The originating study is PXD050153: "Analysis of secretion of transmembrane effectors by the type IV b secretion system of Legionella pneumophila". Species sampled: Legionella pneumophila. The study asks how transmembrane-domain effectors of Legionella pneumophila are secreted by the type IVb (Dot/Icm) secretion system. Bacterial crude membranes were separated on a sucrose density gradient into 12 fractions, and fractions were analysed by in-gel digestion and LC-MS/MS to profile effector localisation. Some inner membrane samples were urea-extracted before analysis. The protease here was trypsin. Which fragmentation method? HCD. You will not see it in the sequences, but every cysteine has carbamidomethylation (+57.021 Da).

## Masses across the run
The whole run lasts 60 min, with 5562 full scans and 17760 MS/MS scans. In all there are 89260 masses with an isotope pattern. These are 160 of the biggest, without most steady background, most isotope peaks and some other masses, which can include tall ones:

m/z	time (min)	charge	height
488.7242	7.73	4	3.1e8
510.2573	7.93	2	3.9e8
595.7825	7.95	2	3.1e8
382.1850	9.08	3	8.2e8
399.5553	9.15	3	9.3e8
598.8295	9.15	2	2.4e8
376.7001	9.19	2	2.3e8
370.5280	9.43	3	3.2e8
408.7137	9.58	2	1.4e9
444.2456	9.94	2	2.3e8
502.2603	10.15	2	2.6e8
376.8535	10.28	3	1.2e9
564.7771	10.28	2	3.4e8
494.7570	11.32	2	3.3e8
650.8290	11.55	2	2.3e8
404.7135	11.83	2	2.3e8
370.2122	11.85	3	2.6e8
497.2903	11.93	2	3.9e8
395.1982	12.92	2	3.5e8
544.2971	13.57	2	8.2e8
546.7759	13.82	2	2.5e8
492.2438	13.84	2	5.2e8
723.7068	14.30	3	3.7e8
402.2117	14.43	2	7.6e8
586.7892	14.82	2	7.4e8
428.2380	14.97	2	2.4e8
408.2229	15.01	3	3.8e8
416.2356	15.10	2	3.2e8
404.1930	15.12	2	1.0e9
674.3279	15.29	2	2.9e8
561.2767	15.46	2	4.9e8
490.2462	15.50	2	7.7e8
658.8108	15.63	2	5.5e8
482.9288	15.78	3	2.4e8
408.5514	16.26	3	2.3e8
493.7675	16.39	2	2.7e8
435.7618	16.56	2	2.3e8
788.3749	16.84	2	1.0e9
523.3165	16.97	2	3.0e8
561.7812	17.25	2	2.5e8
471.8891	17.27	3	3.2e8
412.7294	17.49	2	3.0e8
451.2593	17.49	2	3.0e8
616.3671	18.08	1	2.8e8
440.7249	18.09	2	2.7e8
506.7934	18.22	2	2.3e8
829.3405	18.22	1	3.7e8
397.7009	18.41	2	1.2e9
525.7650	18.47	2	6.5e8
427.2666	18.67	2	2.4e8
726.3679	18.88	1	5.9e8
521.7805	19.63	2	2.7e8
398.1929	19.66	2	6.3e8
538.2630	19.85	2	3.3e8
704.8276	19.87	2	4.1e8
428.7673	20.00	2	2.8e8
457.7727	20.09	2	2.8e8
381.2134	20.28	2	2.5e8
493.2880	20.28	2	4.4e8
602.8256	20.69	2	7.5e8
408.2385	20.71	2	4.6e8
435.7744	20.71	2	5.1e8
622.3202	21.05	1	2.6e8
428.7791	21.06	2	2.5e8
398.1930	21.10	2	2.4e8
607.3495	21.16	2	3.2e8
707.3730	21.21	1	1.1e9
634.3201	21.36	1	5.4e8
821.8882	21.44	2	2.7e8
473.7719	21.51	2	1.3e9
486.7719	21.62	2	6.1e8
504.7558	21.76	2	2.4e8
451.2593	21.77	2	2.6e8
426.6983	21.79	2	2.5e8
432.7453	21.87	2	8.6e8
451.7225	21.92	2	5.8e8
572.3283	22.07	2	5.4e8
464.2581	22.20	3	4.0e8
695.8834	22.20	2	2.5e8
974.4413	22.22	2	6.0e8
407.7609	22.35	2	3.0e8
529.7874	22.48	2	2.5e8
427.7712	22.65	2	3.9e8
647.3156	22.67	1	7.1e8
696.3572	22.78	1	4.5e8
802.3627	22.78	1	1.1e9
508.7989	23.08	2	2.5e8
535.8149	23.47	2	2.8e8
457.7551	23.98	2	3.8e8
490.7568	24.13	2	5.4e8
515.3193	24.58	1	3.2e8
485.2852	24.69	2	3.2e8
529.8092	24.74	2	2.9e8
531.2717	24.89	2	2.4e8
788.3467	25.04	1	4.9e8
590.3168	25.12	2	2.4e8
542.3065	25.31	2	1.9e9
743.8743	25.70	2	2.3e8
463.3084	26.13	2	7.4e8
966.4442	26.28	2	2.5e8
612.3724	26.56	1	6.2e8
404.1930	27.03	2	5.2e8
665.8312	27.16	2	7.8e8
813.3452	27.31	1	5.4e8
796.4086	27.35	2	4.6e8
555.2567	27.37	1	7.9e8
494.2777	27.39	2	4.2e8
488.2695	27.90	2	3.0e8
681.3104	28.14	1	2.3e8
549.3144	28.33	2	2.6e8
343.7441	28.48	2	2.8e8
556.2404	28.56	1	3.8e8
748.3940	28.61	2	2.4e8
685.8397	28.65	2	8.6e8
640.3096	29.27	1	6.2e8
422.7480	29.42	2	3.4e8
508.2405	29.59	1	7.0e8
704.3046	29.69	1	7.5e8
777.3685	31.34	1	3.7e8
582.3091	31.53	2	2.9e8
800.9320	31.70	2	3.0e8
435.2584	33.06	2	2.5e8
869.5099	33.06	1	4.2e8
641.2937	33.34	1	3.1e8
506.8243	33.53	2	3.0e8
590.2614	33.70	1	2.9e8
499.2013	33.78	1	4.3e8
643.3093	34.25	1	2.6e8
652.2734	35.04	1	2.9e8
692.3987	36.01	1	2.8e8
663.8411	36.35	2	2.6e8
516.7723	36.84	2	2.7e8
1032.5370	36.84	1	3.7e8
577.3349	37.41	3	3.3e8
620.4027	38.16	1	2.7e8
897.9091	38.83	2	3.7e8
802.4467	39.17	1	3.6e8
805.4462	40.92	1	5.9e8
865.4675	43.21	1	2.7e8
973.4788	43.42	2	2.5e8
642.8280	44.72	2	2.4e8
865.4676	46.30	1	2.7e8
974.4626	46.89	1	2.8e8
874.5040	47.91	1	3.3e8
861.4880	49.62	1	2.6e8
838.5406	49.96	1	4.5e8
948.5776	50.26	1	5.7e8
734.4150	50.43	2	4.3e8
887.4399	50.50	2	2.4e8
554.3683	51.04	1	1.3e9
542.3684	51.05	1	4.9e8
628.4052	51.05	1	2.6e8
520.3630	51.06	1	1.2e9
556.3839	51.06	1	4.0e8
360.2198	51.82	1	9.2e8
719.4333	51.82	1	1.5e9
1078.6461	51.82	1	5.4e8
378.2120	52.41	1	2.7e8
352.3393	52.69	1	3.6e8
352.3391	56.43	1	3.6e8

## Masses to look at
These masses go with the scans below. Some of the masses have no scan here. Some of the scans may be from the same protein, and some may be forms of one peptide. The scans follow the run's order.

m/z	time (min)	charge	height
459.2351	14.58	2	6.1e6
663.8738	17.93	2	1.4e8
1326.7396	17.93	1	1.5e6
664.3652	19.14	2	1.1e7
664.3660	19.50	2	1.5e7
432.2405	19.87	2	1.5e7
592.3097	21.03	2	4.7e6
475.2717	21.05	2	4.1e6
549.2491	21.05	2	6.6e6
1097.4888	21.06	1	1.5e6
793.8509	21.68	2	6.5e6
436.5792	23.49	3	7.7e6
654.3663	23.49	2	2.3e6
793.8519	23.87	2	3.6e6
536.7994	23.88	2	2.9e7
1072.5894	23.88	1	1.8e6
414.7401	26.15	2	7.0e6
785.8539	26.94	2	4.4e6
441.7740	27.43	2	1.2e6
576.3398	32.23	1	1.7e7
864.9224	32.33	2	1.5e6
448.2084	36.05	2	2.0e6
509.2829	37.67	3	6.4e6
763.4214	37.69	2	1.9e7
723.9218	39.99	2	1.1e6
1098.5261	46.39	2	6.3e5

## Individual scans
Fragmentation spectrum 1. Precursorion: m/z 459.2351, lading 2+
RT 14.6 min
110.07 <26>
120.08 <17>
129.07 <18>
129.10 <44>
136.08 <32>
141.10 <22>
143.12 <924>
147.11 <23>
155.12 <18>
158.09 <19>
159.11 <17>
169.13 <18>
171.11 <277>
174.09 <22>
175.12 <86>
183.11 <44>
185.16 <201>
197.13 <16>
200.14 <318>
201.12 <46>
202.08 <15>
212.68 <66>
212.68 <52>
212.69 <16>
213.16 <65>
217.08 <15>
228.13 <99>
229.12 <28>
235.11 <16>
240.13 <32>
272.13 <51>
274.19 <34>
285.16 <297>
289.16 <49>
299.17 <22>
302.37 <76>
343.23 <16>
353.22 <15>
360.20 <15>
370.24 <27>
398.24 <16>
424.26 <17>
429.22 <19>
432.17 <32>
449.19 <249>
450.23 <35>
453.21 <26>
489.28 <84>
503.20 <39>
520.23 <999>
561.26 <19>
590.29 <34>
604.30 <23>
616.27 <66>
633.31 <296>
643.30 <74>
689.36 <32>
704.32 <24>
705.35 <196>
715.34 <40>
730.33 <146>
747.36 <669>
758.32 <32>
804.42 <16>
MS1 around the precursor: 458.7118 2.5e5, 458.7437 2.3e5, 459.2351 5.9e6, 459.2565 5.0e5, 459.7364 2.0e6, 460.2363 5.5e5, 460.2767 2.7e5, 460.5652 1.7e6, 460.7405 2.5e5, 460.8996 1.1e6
Peak labels: {"y1+": 175.12, "y2+": 289.16, "y3+": 449.19, "y4+": 520.23, "y5+": 633.31, "y6+": 747.36, "b2+": 171.11, "b3+": 285.16, "b4+": 398.24, "y1-NH3+": 158.09, "y2-NH3+": 272.13, "y3-NH3+": 432.17, "y4-NH3+": 503.20, "y6-NH3+": 730.33, "a2+": 143.12, "a4+": 370.24, "precursor-H2O++": 450.23, "int(IN-CO)": 200.14, "int(IN)": 228.13, "int(NIA)": 299.17}
Top hit: GINIACNR
Chance of being right: 99%
Protein: Novel lipoprotein homolog (nlpD, Q9S4T2)

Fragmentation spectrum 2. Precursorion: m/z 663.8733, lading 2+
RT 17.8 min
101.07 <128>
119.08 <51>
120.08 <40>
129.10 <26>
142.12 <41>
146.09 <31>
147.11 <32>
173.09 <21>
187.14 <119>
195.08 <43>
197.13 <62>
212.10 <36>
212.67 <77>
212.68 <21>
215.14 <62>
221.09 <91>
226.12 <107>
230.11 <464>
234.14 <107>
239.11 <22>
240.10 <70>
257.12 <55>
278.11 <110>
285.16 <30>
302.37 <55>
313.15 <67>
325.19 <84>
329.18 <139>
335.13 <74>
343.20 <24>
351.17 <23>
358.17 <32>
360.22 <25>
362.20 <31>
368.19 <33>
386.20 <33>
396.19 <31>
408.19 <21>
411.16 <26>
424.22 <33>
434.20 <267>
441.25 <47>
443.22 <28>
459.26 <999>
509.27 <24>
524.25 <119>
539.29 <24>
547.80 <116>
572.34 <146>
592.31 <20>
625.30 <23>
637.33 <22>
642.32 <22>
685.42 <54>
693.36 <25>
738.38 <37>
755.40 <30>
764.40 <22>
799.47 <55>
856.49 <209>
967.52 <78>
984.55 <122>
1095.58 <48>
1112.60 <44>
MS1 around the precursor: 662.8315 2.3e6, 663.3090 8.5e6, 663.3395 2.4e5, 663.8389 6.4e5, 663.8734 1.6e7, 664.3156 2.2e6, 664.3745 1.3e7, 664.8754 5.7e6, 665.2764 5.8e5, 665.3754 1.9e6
Peak labels: {"y1+": 147.11, "y2+": 234.14, "y3+": 362.20, "y4+": 459.26, "y5+": 572.34, "y6+": 685.42, "y7+": 799.47, "y8+": 856.49, "y9+": 984.55, "y10+": 1112.60, "b2+": 215.14, "b3+": 343.20, "b6+": 642.32, "b7+": 755.40, "y1-H2O+": 129.10, "y4-H2O+": 441.25, "y9-NH3+": 967.52, "y10-NH3+": 1095.58, "y10-H2O++": 547.80, "b2-H2O+": 197.13, "b3-H2O+": 325.19, "b6-NH3+": 625.30, "b7-NH3+": 738.38, "a2+": 187.14, "int(TQ-H2O)": 212.10, "int(PQ)": 226.12, "int(TQ)": 230.11, "int(QQ)": 257.12, "int(GNL)": 285.16, "int(PQS)": 313.15, "int(TQQ)": 358.17, "imm. Q": 101.07}
Top hit: ITQQGNLLPQSK
Chance of being right: 99%
Protein: Outer membrane protein assembly factor BamE (JBK99_08420, A0AAN5Q450)

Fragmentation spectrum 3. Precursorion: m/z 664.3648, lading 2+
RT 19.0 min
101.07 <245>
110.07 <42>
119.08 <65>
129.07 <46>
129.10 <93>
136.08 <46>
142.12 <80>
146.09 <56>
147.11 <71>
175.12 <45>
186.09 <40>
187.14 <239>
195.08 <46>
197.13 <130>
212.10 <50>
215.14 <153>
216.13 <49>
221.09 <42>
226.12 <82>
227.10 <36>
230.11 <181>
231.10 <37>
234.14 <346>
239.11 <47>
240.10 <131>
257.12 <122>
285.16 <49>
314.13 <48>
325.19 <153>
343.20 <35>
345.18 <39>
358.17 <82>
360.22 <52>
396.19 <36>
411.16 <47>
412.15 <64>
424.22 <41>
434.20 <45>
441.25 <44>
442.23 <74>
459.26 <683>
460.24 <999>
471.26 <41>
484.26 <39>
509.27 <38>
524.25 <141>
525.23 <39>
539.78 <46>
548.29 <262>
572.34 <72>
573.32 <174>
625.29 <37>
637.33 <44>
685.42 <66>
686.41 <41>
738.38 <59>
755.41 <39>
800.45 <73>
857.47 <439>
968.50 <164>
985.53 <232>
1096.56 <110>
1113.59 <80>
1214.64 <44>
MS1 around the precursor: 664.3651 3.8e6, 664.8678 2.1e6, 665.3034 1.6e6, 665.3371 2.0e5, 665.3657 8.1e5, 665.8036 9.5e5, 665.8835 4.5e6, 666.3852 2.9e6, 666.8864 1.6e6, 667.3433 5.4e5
Compared with scan 2, this peptide measures about 0.98 Da heavier. Recurring here: that scan's b2+, b3+, b7+, y1+ and y2+. Moved by the same mass: that scan's y4+ to 460.24, y5+ to 573.32, y6+ to 686.41, y7+ to 800.45, y8+ to 857.47.
Peak labels: {"y1+": 147.11, "y2+": 234.14, "y4+": 460.24, "y5+": 573.32, "y6+": 686.41, "y7+": 800.45, "y8+": 857.47, "y9+": 985.53, "y10+": 1113.59, "y11+": 1214.64, "b2+": 215.14, "b3+": 343.20, "b4+": 471.26, "b7+": 755.41, "y1-H2O+": 129.10, "y2-H2O+": 216.13, "y3-H2O+": 345.18, "y4-H2O+": 442.23, "y9-NH3+": 968.50, "y9-H2O++": 484.26, "y10-NH3+": 1096.56, "y10-H2O++": 548.29, "b2-H2O+": 197.13, "b3-H2O+": 325.19, "b6-NH3+": 625.29, "b7-NH3+": 738.38, "a2+": 187.14, "int(QG)": 186.09, "int(TQ-H2O)": 212.10, "int(PQ(deam))": 227.10, "int(TQ)": 230.11, "int(QQ)": 257.12, "int(GNL)": 285.16, "int(PQ(deam)S)": 314.13, "int(TQQ)": 358.17, "imm. Q": 101.07}
Top hit: ITQQGNLLPQ(deam)SK
Chance of being right: 75%
Other candidates: ITQQGN(deam)LLPQSK, 15%
The doubt is over which residue is modified.
Protein: Outer membrane protein assembly factor BamE (JBK99_08420, A0AAN5Q450)

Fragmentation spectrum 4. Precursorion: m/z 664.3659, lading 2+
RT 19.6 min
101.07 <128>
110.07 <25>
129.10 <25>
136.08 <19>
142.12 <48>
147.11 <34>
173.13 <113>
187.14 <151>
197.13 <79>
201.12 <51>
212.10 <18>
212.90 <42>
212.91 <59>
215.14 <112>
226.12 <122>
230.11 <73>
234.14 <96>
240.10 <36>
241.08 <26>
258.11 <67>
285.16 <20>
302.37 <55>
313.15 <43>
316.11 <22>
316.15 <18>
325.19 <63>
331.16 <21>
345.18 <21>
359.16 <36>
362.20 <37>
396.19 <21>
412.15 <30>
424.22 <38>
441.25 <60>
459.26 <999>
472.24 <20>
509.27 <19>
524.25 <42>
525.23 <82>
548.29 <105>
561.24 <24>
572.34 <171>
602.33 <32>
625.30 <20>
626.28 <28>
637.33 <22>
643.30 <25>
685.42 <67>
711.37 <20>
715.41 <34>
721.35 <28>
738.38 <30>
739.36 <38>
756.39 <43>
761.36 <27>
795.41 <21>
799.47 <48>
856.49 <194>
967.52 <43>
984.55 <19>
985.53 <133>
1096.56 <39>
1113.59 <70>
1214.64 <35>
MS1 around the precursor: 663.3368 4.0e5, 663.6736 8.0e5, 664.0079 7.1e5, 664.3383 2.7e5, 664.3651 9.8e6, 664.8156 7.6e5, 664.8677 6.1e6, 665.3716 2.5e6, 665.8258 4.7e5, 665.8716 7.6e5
Relative to scan 2, the neutral mass is about 0.99 Da heavier. Shared peaks include scan 2's y1+, y2+, y3+, y4+, y5+, y6+, y7+ and y8+. Moved by the same mass: scan 2's b6+ to 643.30, b7+ to 756.39, y9+ to 985.53, y10+ to 1113.59.
Peak labels: {"y1+": 147.11, "y2+": 234.14, "y3+": 362.20, "y4+": 459.26, "y5+": 572.34, "y6+": 685.42, "y7+": 799.47, "y8+": 856.49, "y9+": 985.53, "y10+": 1113.59, "y11+": 1214.64, "b2+": 215.14, "b4+": 472.24, "b6+": 643.30, "b7+": 756.39, "y1-H2O+": 129.10, "y3-NH3+": 345.18, "y4-H2O+": 441.25, "y9-H2O+": 967.52, "y10-NH3+": 1096.56, "y10-H2O++": 548.29, "b2-H2O+": 197.13, "b3-H2O+": 325.19, "b6-H2O+": 625.30, "b6-NH3+": 626.28, "b7-H2O+": 738.38, "b7-NH3+": 739.36, "a2+": 187.14, "int(TQ-H2O)": 212.10, "int(PQ)": 226.12, "int(TQ)": 230.11, "int(QQ(deam))": 258.11, "int(GNL)": 285.16, "int(PQS)": 313.15, "int(TQQ(deam))": 359.16, "imm. Q": 101.07}
Top hit: ITQQ(deam)GNLLPQSK
Chance of being right: 99%
Protein: Outer membrane protein assembly factor BamE (JBK99_08420, A0AAN5Q450)

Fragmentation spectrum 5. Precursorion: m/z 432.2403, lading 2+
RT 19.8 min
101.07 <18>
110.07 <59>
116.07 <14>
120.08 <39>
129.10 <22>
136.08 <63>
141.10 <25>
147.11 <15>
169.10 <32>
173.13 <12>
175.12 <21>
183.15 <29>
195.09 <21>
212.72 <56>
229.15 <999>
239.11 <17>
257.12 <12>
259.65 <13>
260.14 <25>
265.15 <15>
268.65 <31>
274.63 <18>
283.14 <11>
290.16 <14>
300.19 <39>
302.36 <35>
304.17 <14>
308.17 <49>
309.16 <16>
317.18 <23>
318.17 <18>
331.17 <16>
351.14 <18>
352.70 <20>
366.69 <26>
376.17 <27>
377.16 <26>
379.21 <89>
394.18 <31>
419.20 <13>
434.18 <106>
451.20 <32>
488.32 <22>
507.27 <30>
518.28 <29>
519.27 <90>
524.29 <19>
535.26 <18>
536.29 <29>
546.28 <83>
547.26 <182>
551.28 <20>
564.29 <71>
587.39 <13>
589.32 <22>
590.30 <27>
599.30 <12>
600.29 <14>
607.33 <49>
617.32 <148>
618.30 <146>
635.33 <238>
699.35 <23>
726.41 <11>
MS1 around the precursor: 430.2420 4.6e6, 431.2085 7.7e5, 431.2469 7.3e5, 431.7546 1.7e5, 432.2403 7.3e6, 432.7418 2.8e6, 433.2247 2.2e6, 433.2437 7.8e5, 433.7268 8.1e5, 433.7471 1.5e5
Peak labels: no assignments
Top hit: no reliable match

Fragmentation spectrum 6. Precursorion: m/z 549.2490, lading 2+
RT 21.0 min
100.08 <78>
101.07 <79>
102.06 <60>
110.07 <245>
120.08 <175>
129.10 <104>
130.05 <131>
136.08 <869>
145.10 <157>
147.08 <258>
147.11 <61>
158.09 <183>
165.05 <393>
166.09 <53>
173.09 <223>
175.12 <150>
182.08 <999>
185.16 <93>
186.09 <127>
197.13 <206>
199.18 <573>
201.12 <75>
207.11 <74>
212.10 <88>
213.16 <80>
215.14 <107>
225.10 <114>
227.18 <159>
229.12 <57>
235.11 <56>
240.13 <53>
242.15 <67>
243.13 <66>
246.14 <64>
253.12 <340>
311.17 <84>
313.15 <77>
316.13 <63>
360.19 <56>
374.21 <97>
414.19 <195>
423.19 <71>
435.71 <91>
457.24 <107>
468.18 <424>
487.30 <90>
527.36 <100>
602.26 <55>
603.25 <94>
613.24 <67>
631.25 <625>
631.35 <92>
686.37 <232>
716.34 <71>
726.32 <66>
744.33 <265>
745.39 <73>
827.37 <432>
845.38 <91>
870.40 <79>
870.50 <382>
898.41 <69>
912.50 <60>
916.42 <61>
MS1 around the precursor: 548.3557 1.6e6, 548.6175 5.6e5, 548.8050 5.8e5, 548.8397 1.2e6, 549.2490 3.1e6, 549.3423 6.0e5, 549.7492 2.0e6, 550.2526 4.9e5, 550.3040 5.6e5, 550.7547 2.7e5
Peak labels: {"y1+": 182.08, "y2+": 253.12, "b2+": 225.10, "b4+": 468.18, "b5+": 631.25, "b5++": 316.13, "b6+": 744.33, "b7+": 845.38, "b7++": 423.19, "b8+": 916.42, "y2-H2O+": 235.11, "b5-H2O+": 613.24, "b6-H2O+": 726.32, "b7-H2O+": 827.37, "b7-H2O++": 414.19, "b8-H2O+": 898.41, "a5+": 603.25, "a6+": 716.34, "int(TA-CO)": 145.10, "int(TA)": 173.09, "int(LT-H2O)": 197.13, "int(LT)": 215.14, "imm. E": 102.06, "imm. H": 110.07, "imm. Y": 136.08}
Top hit: HSNEYLTAY
Chance of being right: 99%
Protein: Novel lipoprotein homolog (nlpD, Q9S4T2)

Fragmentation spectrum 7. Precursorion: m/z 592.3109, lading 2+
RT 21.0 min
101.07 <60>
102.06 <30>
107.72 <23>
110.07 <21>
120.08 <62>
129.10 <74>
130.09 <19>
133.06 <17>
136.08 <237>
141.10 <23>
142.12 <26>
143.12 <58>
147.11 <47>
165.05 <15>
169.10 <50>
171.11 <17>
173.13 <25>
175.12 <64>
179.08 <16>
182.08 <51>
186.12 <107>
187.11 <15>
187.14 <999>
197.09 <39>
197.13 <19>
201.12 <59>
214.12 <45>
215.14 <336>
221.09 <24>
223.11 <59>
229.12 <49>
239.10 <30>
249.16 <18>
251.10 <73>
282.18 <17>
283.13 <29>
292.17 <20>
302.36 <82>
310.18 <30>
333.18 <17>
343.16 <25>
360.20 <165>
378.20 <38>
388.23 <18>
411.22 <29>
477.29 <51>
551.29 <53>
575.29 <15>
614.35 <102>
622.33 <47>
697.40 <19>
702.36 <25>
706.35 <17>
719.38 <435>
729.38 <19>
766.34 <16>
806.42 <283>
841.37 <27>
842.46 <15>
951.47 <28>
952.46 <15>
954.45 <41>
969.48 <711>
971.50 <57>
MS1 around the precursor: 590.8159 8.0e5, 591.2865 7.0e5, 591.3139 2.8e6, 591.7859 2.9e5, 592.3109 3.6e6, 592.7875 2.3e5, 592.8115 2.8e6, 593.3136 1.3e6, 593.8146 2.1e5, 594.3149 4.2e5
Peak labels: {"y1+": 175.12, "y3+": 388.23, "y4+": 551.29, "y5+": 622.33, "y6+": 719.38, "y6++": 360.20, "y7+": 806.42, "y8+": 969.48, "b2+": 215.14, "b3+": 378.20, "y6-NH3+": 702.36, "y8-H2O+": 951.47, "y8-NH3+": 952.46, "b2-H2O+": 197.13, "a2+": 187.14, "int(PA-CO)": 141.10, "int(PA)": 169.10, "int(NV-CO)": 186.12, "int(NV)": 214.12, "int(YS-CO)": 223.11, "int(YS)": 251.10, "imm. Y": 136.08}
Top hit: TIYSPAYNVR
Chance of being right: 99%
Protein: Novel lipoprotein homolog (nlpD, Q9S4T2)

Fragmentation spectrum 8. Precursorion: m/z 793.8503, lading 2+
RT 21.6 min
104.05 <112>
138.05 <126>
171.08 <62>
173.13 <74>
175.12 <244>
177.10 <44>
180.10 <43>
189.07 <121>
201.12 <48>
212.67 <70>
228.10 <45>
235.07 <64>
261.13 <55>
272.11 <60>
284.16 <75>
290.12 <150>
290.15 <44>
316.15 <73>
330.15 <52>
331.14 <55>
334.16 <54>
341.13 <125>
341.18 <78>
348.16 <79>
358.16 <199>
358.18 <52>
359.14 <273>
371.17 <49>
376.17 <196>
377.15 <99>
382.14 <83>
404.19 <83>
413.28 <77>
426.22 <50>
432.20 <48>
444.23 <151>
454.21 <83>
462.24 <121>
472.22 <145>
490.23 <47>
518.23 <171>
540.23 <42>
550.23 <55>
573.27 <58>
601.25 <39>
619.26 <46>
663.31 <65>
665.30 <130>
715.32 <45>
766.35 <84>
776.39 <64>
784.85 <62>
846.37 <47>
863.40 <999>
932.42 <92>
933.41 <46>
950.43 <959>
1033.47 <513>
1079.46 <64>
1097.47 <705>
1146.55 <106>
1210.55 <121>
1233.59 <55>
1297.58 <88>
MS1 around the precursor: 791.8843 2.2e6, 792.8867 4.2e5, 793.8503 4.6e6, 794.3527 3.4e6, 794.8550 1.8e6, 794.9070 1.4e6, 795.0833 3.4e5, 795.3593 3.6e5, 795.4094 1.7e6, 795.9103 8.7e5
Peak labels: {"y1+": 175.12, "y2+": 290.15, "y3+": 404.19, "y4+": 518.23, "y5+": 665.30, "y6+": 766.35, "y7+": 863.40, "y7++": 432.20, "y8+": 950.43, "y9+": 1097.47, "y10+": 1210.55, "y11+": 1297.58, "b2+": 189.07, "b3+": 290.12, "b4+": 377.15, "b5+": 490.23, "y7-NH3+": 846.37, "y8-H2O+": 932.42, "y8-NH3+": 933.41, "y9-CH4SO+": 1033.47, "y9-H2O+": 1079.46, "y9-H2O++": 540.23, "y10-CH4SO+": 1146.55, "y11-CH4SO+": 1233.59, "b3-H2O+": 272.11, "b4-H2O+": 359.14, "b5-H2O+": 472.22, "b6-CH4SO+": 573.27, "b6-H2O+": 619.26, "a5+": 462.24, "precursor-H2O++": 784.85, "int(SL-CO)": 173.13, "int(SL)": 201.12, "int(M(ox)S)": 235.07, "int(LM(ox))": 261.13, "int(SLM(ox)-H2O)": 330.15, "int(SLM(ox))": 348.16, "imm. M": 104.05}
Top hit: MGTSLM(ox)SPTFNNDR
Chance of being right: 50%
Other candidates: MGTSIM(ox)SPTFNNDR, 50%
Leucine and isoleucine cannot be told apart here.
Protein: Outer membrane protein assembly factor BamE (JBK99_08420, A0AAN5Q450)

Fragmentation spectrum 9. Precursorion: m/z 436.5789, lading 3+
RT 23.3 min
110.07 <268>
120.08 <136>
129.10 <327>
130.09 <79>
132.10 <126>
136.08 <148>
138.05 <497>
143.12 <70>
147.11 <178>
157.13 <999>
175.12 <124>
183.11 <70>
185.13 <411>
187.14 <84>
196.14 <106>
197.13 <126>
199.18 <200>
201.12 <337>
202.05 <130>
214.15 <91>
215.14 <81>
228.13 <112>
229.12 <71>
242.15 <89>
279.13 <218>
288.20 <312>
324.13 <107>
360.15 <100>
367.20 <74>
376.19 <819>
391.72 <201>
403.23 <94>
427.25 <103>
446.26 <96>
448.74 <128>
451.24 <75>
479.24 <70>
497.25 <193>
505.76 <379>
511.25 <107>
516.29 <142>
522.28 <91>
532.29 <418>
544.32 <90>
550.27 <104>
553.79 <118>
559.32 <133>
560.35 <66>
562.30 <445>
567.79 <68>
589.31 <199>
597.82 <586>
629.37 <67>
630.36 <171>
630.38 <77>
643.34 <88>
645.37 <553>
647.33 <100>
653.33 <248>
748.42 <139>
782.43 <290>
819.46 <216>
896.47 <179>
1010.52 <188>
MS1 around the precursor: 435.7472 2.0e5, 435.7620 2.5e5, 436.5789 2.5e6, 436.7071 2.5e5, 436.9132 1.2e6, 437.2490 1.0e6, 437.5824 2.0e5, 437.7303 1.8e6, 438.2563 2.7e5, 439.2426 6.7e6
Peak labels: {"y2+": 279.13, "y3+": 376.19, "y4+": 532.29, "y5+": 645.37, "y6+": 782.43, "y6++": 391.72, "y7+": 896.47, "y7++": 448.74, "y8+": 1010.52, "y8++": 505.76, "y9++": 562.30, "y10++": 597.82, "b2+": 185.13, "y8-NH3++": 497.25, "y9-NH3++": 553.79, "y10-NH3++": 589.31, "a2+": 157.13, "int(IN)": 228.13, "int(INNH)": 479.24, "imm. H": 110.07, "imm. Y": 136.08}
Top hit: LAINNHLRPPY
Chance of being right: 99%
Protein: Novel lipoprotein homolog (nlpD, Q9S4T2)

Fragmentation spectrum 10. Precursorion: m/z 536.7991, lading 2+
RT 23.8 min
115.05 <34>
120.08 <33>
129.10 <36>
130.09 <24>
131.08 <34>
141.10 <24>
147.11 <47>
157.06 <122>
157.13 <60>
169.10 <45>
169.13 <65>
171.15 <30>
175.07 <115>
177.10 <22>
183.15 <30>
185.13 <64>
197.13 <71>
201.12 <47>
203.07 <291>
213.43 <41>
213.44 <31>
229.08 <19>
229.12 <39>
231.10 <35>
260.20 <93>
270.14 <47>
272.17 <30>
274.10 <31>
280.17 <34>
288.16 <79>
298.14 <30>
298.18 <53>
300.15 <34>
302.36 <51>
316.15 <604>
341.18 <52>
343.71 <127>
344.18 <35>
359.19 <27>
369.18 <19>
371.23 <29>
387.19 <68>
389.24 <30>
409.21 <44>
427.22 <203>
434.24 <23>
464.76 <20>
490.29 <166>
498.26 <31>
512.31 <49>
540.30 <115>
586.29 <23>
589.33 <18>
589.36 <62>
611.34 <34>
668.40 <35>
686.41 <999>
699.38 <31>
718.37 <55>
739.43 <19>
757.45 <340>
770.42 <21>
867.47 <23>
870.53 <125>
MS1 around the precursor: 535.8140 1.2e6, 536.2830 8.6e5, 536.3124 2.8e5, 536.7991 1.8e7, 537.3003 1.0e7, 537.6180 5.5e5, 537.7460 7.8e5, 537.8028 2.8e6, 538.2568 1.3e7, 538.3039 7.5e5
Peak labels: {"y1+": 147.11, "y2+": 260.20, "y3+": 389.24, "y4+": 490.29, "y5+": 589.36, "y6+": 686.41, "y6++": 343.71, "y7+": 757.45, "y8+": 870.53, "b2+": 203.07, "b3+": 316.15, "b4+": 387.19, "y1-H2O+": 129.10, "y1-NH3+": 130.09, "y3-H2O+": 371.23, "y6-H2O+": 668.40, "y7-H2O+": 739.43, "b3-H2O+": 298.14, "b4-H2O+": 369.18, "a2+": 175.07, "a3+": 288.16, "a4+": 359.19, "int(AP-CO)": 141.10, "int(LA-CO)": 157.13, "int(AP)": 169.10, "int(PV-CO)": 169.13, "int(LA)": 185.13, "int(PV)": 197.13, "int(VT)": 201.12, "int(DL)": 229.12, "int(TE)": 231.10, "int(PVT-H2O)": 280.17, "int(PVT)": 298.18, "int(DLA)": 300.15, "int(TEL)": 344.18, "int(PVTE)": 427.22, "int(PVTEL)": 540.30}
Top hit: SDLAPVTELK
Chance of being right: 99%
Protein: Novel lipoprotein homolog (nlpD, Q9S4T2)

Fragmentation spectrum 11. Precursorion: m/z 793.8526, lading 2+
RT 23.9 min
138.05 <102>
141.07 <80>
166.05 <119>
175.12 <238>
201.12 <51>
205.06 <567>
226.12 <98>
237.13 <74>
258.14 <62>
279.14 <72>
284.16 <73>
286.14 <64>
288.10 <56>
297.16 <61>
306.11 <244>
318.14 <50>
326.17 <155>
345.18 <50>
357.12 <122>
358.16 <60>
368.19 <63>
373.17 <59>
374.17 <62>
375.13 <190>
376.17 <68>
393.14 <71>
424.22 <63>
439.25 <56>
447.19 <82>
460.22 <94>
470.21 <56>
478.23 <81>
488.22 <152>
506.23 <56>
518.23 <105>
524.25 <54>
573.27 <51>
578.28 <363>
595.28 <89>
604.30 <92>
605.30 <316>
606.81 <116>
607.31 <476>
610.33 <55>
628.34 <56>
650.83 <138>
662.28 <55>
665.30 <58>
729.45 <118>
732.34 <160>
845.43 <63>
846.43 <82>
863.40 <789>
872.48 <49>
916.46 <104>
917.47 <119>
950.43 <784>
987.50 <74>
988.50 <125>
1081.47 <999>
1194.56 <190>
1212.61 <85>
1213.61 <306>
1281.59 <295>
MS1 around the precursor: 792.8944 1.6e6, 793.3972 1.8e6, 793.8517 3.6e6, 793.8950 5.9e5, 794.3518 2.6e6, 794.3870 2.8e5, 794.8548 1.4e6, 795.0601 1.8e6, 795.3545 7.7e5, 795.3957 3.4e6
Peak labels: {"y1+": 175.12, "y4+": 518.23, "y5+": 665.30, "y7+": 863.40, "y8+": 950.43, "y9+": 1081.47, "y10+": 1194.56, "y11+": 1281.59, "b2+": 205.06, "b3+": 306.11, "b4+": 393.14, "b5+": 506.23, "b2-CH4SO+": 141.07, "b3-H2O+": 288.10, "b4-H2O+": 375.13, "b5-H2O+": 488.22, "b6-CH4SO+": 573.27, "a5+": 478.23, "int(SL)": 201.12, "int(SPT)": 286.14, "int(PTFN)": 460.22}
Top hit: M(ox)GTSLMSPTFNNDR
Chance of being right: 50%
Other candidates: M(ox)GTSIMSPTFNNDR, 50%
Leucine and isoleucine cannot be told apart here.
Protein: Outer membrane protein assembly factor BamE (JBK99_08420, A0AAN5Q450)

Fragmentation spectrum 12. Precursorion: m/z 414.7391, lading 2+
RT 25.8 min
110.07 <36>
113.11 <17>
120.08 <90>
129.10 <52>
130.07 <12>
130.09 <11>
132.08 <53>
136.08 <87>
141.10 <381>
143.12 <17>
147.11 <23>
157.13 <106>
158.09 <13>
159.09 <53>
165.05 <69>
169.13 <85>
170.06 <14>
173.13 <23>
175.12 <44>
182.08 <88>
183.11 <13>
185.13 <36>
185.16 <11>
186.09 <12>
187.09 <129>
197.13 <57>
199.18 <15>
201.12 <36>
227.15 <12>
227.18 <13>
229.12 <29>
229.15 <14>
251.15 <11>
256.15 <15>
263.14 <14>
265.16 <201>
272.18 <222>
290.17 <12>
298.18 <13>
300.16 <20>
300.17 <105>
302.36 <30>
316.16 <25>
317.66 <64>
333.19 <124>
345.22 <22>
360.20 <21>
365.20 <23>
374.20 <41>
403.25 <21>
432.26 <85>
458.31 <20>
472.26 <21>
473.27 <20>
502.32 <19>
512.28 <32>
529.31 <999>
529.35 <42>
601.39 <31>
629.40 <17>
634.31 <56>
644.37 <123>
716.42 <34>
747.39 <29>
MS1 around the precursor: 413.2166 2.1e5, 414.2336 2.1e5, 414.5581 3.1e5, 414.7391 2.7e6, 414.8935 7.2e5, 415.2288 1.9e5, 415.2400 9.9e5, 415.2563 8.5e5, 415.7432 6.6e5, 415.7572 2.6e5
Peak labels: {"y1+": 175.12, "y3+": 333.19, "y4+": 432.26, "y5+": 529.31, "y5++": 265.16, "b2+": 300.17, "y1-NH3+": 158.09, "y3-NH3+": 316.16, "y5-NH3+": 512.28, "y5-H2O++": 256.15, "a2+": 272.18, "int(PV-CO)": 169.13, "int(VT-CO)": 173.13, "int(VT-H2O)": 183.11, "int(PV)": 197.13, "int(VT)": 201.12, "int(PVT)": 298.18, "imm. W": 159.09}
Top hit: LWPVTGR
Chance of being right: 95%
Protein: Novel lipoprotein homolog (nlpD, Q9S4T2)

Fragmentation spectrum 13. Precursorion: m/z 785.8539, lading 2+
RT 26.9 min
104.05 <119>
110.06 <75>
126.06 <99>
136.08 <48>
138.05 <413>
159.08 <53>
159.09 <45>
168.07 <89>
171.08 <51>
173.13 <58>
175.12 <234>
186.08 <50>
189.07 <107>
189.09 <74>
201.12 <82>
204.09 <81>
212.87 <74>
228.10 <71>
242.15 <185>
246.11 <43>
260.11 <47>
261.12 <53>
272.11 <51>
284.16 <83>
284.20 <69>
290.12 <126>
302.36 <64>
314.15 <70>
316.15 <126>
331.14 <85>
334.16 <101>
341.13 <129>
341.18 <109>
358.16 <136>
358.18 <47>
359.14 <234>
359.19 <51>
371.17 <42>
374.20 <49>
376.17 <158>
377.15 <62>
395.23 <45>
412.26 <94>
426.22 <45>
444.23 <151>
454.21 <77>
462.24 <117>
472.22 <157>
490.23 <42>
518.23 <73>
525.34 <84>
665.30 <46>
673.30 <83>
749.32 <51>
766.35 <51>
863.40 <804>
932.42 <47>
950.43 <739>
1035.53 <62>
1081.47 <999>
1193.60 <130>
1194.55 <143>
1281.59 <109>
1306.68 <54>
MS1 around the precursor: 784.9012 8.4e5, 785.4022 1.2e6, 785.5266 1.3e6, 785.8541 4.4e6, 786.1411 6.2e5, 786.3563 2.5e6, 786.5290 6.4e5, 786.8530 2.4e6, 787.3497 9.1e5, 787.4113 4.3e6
Peak labels: {"y1+": 175.12, "y4+": 518.23, "y5+": 665.30, "y6+": 766.35, "y7+": 863.40, "y8+": 950.43, "y9+": 1081.47, "y10+": 1194.55, "y11+": 1281.59, "b2+": 189.07, "b3+": 290.12, "b4+": 377.15, "b5+": 490.23, "y6-NH3+": 749.32, "y8-H2O+": 932.42, "b3-H2O+": 272.11, "b4-H2O+": 359.14, "b5-H2O+": 472.22, "a5+": 462.24, "int(GT)": 159.08, "int(TS-H2O)": 171.08, "int(SL-CO)": 173.13, "int(TS)": 189.09, "int(SL)": 201.12, "int(GTS-H2O)": 228.10, "int(GTS)": 246.11, "int(GTSL)": 359.19, "imm. M": 104.05}
Top hit: MGTSLMSPTFNNDR
Chance of being right: 50%
Other candidates: MGTSIMSPTFNNDR, 50%
Leucine and isoleucine cannot be told apart here.
Protein: Outer membrane protein assembly factor BamE (JBK99_08420, A0AAN5Q450)

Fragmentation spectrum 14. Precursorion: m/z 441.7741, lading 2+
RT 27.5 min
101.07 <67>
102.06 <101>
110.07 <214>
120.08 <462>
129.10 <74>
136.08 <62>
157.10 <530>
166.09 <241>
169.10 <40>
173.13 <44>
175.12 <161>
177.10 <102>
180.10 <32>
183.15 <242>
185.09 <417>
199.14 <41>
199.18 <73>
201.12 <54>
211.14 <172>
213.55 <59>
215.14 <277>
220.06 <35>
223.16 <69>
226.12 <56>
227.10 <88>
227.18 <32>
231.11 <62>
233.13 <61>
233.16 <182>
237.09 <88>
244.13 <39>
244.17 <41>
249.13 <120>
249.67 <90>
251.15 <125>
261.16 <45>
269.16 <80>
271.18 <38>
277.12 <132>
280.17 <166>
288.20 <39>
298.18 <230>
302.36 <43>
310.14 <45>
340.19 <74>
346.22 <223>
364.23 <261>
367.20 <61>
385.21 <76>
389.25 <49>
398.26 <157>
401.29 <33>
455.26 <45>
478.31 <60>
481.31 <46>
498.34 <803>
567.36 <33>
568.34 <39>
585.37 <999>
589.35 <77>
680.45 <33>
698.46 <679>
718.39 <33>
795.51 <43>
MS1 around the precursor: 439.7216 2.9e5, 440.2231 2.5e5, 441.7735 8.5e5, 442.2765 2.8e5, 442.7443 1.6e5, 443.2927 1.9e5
Peak labels: {"y1+": 175.12, "y2+": 288.20, "y3+": 401.29, "y4+": 498.34, "y4++": 249.67, "y5+": 585.37, "y6+": 698.46, "y7+": 795.51, "y7++": 398.26, "b2+": 185.09, "b3+": 298.18, "b4+": 385.21, "y2-NH3+": 271.18, "y4-NH3+": 481.31, "y5-H2O+": 567.36, "y5-NH3+": 568.34, "y6-H2O+": 680.45, "y7-H2O++": 389.25, "b3-H2O+": 280.17, "b4-H2O+": 367.20, "a2+": 157.10, "int(LS-CO)": 173.13, "int(PL-CO)": 183.15, "int(IL-CO)": 199.18, "int(LS)": 201.12, "int(PL)": 211.14, "int(IL)": 227.18}
Top hit: SPLSPILR
Chance of being right: 99%
Protein: Carboxymuconolactone decarboxylase family protein (C3928_12745, A0A2S6EXN3)

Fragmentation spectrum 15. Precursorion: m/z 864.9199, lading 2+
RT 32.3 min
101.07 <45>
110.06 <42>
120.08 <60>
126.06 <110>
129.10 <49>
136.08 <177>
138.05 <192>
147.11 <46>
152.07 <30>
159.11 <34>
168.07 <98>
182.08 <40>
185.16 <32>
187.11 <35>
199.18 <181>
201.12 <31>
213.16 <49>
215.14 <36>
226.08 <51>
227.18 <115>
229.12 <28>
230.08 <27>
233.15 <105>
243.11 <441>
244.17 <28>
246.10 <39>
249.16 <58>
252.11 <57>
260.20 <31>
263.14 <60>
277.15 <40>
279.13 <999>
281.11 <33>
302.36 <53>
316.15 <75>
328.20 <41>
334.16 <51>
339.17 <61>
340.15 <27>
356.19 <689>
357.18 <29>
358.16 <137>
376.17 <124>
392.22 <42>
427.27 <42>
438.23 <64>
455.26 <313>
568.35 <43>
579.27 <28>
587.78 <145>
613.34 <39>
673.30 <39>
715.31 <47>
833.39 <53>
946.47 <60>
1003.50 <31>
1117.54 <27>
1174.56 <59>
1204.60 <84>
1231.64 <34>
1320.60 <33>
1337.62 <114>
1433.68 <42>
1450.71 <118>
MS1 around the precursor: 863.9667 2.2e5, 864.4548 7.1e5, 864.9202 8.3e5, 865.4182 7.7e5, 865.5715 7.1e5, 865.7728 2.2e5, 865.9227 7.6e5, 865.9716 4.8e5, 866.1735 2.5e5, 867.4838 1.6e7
Peak labels: {"y1+": 182.08, "y2+": 279.13, "y3+": 392.22, "b2+": 252.11, "b7+": 833.39, "b8+": 946.47, "b9+": 1003.50, "b10+": 1117.54, "b11+": 1174.56, "b11++": 587.78, "b12+": 1337.62, "b13+": 1450.71, "b11-NH3++": 579.27, "b12-NH3+": 1320.60, "b13-NH3+": 1433.68, "int(IEN-H2O)": 339.17, "int(NQL)": 356.19, "int(IEN)": 357.18, "imm. Q": 101.07, "imm. Y": 136.08}
Top hit: NHPIENQLGNGYIPY
Chance of being right: 99%
Protein: Uncharacterized protein (lpg0771, Q5ZXG0)

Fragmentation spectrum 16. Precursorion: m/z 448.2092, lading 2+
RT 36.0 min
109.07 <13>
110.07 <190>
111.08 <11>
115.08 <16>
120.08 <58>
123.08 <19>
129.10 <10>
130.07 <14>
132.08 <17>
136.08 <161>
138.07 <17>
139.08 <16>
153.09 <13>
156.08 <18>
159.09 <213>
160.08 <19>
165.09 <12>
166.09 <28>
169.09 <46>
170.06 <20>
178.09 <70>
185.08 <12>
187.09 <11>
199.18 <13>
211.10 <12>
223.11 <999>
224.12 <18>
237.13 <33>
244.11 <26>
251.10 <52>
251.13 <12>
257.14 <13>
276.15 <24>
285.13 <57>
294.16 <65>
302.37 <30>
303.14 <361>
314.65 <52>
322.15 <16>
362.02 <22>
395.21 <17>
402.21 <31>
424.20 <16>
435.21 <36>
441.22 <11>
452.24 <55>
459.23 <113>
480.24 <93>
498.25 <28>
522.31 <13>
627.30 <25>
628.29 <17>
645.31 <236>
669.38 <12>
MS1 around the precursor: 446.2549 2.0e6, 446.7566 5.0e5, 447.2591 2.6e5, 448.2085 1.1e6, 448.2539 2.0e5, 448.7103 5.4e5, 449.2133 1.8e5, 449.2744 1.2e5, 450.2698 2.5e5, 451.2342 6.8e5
Peak labels: {"y1+": 166.09, "y2+": 303.14, "y3+": 402.21, "y4+": 459.23, "y5+": 645.31, "b2+": 251.10, "y2-H2O+": 285.13, "y4-H2O+": 441.22, "a2+": 223.11, "int(VH)": 237.13, "int(WG)": 244.11, "int(GVH)": 294.16, "int(WGVH)": 480.24, "imm. H": 110.07, "imm. F": 120.08, "imm. Y": 136.08, "imm. W": 159.09}
Top hit: SYWGVHF
Chance of being right: 98%
Protein: Novel lipoprotein homolog (nlpD, Q9S4T2)

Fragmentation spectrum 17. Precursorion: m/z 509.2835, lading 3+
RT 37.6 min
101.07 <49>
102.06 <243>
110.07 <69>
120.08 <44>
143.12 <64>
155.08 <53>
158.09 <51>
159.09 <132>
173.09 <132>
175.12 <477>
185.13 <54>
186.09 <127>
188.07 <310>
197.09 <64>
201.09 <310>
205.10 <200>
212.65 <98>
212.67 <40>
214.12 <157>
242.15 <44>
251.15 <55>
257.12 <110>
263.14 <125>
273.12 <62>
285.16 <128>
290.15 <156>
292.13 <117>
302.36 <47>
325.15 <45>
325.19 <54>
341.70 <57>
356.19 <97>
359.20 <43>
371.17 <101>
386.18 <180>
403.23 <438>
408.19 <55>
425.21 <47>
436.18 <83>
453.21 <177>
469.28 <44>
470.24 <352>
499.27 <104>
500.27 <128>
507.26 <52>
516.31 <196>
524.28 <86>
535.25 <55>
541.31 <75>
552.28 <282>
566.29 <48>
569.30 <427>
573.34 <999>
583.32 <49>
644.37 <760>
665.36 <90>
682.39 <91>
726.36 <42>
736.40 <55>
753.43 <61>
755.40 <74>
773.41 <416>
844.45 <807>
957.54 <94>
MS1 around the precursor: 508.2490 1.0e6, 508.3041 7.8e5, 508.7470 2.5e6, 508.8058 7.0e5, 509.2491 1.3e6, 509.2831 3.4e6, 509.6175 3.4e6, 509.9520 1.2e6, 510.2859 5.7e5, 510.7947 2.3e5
Peak labels: {"y1+": 175.12, "y2+": 290.15, "y3+": 403.23, "y4+": 516.31, "y5+": 573.34, "y6+": 644.37, "y7+": 773.41, "y8+": 844.45, "y9+": 957.54, "b2+": 214.12, "b3+": 285.16, "b5+": 470.24, "b6+": 569.30, "b7+": 682.39, "b8+": 753.43, "y1-NH3+": 158.09, "y2-NH3+": 273.12, "y7-H2O+": 755.40, "b2-NH3+": 197.09, "b4-NH3+": 325.15, "b5-NH3+": 453.21, "b6-NH3+": 552.28, "b7-NH3+": 665.36, "b8-NH3+": 736.40, "a6+": 541.31, "int(AE-CO)": 173.09, "int(IA)": 185.13, "int(NA)": 186.09, "int(AE)": 201.09, "int(AGL)": 242.15, "int(AGQ)": 257.12, "int(AGQV)": 356.19, "int(NAGQ)": 371.17, "imm. Q": 101.07, "imm. E": 102.06}
Top hit: VNAGQVIAEAGLIDR
Chance of being right: 99%
Protein: Novel lipoprotein homolog (nlpD, Q9S4T2)

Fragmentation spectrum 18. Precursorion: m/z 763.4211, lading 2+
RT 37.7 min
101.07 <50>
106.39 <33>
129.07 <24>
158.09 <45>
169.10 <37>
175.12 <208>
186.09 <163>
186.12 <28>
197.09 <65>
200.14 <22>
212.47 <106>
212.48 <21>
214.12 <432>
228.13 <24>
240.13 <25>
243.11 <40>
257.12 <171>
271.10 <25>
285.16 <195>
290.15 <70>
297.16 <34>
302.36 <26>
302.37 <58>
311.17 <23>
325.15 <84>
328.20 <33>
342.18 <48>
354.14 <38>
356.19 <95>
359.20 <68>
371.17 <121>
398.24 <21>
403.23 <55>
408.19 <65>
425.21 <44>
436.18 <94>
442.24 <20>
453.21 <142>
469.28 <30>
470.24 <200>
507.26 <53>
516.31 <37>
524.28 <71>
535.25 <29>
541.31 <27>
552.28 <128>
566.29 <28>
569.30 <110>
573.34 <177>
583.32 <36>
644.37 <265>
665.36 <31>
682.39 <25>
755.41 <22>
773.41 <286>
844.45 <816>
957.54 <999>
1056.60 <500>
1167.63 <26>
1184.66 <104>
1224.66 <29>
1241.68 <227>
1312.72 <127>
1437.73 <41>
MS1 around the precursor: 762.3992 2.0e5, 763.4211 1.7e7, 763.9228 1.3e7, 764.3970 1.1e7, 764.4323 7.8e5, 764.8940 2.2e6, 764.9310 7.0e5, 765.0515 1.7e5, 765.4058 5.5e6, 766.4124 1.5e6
The same neutral mass as scan 17, at another charge and at about the same time. The peaks in common include scan 17's y2+, y3+, y4+, y5+, y6+, y7+, y8+ and y9+.
Peak labels: {"y1+": 175.12, "y2+": 290.15, "y3+": 403.23, "y4+": 516.31, "y5+": 573.34, "y6+": 644.37, "y7+": 773.41, "y8+": 844.45, "y9+": 957.54, "y10+": 1056.60, "y11+": 1184.66, "y12+": 1241.68, "y13+": 1312.72, "b2+": 214.12, "b3+": 285.16, "b4+": 342.18, "b5+": 470.24, "b6+": 569.30, "b7+": 682.39, "y1-NH3+": 158.09, "y7-H2O+": 755.41, "y11-NH3+": 1167.63, "y12-NH3+": 1224.66, "b2-NH3+": 197.09, "b4-NH3+": 325.15, "b5-NH3+": 453.21, "b6-NH3+": 552.28, "b7-NH3+": 665.36, "a2+": 186.12, "a5+": 442.24, "a6+": 541.31, "int(AG)": 129.07, "int(NA)": 186.09, "int(QV-CO)": 200.14, "int(QV)": 228.13, "int(NAG)": 243.11, "int(AGQ)": 257.12, "int(AGQV)": 356.19, "int(NAGQ)": 371.17, "int(GQVI)": 398.24, "imm. Q": 101.07}
Top hit: VNAGQVIAEAGLIDR
Chance of being right: 99%
Protein: Novel lipoprotein homolog (nlpD, Q9S4T2)

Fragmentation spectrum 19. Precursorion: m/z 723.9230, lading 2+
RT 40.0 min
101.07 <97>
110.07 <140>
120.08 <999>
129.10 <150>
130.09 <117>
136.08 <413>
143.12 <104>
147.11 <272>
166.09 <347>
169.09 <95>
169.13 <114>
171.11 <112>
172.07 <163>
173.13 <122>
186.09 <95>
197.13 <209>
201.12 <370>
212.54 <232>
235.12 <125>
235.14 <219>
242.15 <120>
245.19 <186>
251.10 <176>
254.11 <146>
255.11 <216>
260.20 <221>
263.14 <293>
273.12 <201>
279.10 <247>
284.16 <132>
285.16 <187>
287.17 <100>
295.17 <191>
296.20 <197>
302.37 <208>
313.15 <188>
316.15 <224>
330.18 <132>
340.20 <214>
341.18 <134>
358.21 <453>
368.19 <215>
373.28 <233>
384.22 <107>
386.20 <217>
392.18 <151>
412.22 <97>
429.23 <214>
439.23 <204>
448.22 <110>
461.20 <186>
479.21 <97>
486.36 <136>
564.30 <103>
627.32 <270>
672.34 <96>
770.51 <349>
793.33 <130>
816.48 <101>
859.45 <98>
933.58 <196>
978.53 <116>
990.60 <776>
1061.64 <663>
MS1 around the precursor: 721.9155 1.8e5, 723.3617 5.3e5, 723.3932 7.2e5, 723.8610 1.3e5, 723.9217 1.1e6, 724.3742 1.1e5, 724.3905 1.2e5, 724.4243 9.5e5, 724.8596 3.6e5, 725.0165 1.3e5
Peak labels: {"y1+": 147.11, "y2+": 260.20, "y3+": 373.28, "y4+": 486.36, "y7+": 770.51, "y8+": 933.58, "y9+": 990.60, "y10+": 1061.64, "b4+": 273.12, "b5+": 386.20, "y1-H2O+": 129.10, "y1-NH3+": 130.09, "b4-H2O+": 255.11, "b5-H2O+": 368.19, "b6-H2O+": 439.23, "a2+": 101.07, "a5+": 358.21, "int(GLA)": 242.15, "int(GNL)": 285.16, "int(YGNL)": 448.22, "imm. Y": 136.08}
Top hit: AGSGLAGYGNLIIIK
Chance of being right: 98%
Protein: Novel lipoprotein homolog (nlpD, Q9S4T2)

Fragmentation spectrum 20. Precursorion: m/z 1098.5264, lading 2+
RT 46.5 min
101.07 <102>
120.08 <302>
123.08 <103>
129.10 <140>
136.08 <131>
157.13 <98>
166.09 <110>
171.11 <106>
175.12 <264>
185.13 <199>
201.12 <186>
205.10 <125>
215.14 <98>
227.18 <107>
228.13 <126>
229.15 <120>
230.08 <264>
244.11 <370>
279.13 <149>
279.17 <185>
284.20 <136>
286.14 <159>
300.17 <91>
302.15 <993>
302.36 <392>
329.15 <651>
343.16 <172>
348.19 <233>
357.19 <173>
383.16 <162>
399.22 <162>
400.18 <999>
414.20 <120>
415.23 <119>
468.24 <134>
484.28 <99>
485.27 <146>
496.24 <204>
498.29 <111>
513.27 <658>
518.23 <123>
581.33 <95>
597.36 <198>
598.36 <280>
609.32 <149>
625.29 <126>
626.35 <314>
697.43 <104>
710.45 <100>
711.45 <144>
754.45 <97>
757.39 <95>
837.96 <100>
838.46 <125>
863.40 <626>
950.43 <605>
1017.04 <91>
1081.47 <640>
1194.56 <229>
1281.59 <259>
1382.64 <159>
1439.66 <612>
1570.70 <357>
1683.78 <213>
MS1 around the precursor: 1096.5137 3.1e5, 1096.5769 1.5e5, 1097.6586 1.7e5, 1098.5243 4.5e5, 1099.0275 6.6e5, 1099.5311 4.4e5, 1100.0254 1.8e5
Peak labels: {"y1+": 175.12, "y4+": 518.23, "y7+": 863.40, "y8+": 950.43, "y9+": 1081.47, "y10+": 1194.56, "y11+": 1281.59, "y12+": 1382.64, "y13+": 1439.66, "y14+": 1570.70, "y15+": 1683.78, "b2+": 230.08, "b3+": 329.15, "b4+": 400.18, "b5+": 513.27, "b6+": 626.35, "b7+": 757.39, "b4-NH3+": 383.16, "b5-NH3+": 496.24, "b6-NH3+": 609.32, "a5+": 485.27, "int(AI-CO)": 157.13, "int(VA)": 171.11, "int(AI)": 185.13, "int(SL)": 201.12, "int(IL)": 227.18, "int(VAI)": 284.20, "int(DVA)": 286.14, "int(DVAI)": 399.22, "imm. F": 120.08}
Top hit: NDVAILMGTSLMSPTFNNDR
Chance of being right: 50%
Other candidates: NDVAILMGTSIMSPTFNNDR, 50%
Leucine and isoleucine cannot be told apart here.
Protein: Outer membrane protein assembly factor BamE (JBK99_08420, A0AAN5Q450)

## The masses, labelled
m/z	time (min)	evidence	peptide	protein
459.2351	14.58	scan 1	GINIACNR	nlpD
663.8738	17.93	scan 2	ITQQGNLLPQSK	Outer membrane protein assembly factor BamE (A0AAN5Q450)
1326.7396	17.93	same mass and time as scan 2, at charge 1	ITQQGNLLPQSK	Outer membrane protein assembly factor BamE (A0AAN5Q450)
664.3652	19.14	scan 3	ITQQGNLLPQ(deam)SK (site uncertain)	Outer membrane protein assembly factor BamE (A0AAN5Q450)
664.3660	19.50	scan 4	ITQQ(deam)GNLLPQSK	Outer membrane protein assembly factor BamE (A0AAN5Q450)
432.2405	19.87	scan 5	unknown	-
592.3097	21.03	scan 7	TIYSPAYNVR	nlpD
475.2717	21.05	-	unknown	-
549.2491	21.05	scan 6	HSNEYLTAY	nlpD
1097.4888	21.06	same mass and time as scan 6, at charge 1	HSNEYLTAY	nlpD
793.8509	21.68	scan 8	MGTSLM(ox)SPTFNNDR (I or L uncertain)	Outer membrane protein assembly factor BamE (A0AAN5Q450)
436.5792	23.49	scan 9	LAINNHLRPPY	nlpD
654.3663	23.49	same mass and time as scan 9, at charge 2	LAINNHLRPPY	nlpD
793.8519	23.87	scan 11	M(ox)GTSLMSPTFNNDR (I or L uncertain)	Outer membrane protein assembly factor BamE (A0AAN5Q450)
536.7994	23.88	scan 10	SDLAPVTELK	nlpD
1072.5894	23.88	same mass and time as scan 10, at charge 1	SDLAPVTELK	nlpD
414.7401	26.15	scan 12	LWPVTGR	nlpD
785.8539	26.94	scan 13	MGTSLMSPTFNNDR (I or L uncertain)	Outer membrane protein assembly factor BamE (A0AAN5Q450)
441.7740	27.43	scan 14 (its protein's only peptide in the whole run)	SPLSPILR	Carboxymuconolactone decarboxylase family protein (A0A2S6EXN3) (rests on one peptide)
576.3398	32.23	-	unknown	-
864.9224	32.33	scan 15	NHPIENQLGNGYIPY	Uncharacterized protein (Q5ZXG0)
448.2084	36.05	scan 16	SYWGVHF	nlpD
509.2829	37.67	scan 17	VNAGQVIAEAGLIDR	nlpD
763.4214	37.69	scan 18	VNAGQVIAEAGLIDR	nlpD
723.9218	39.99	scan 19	AGSGLAGYGNLIIIK	nlpD
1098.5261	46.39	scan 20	NDVAILMGTSLMSPTFNNDR (I or L uncertain)	Outer membrane protein assembly factor BamE (A0AAN5Q450)

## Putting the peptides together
- Scans 1, 6, 7, 9, 10, 12, 16, 17, 18 and 19: 9 peptides of Novel lipoprotein homolog (nlpD, Q9S4T2). These scans cover residues 25-34, 67-77, 115-124, 130-136, 149-156, 171-194 and 208-229 of its 247 residues.
- Scans 2, 3, 4, 8, 11, 13 and 20: 3 peptides of Outer membrane protein assembly factor BamE (JBK99_08420, A0AAN5Q450). These scans cover residues 38-49 and 60-79 of its 114 residues.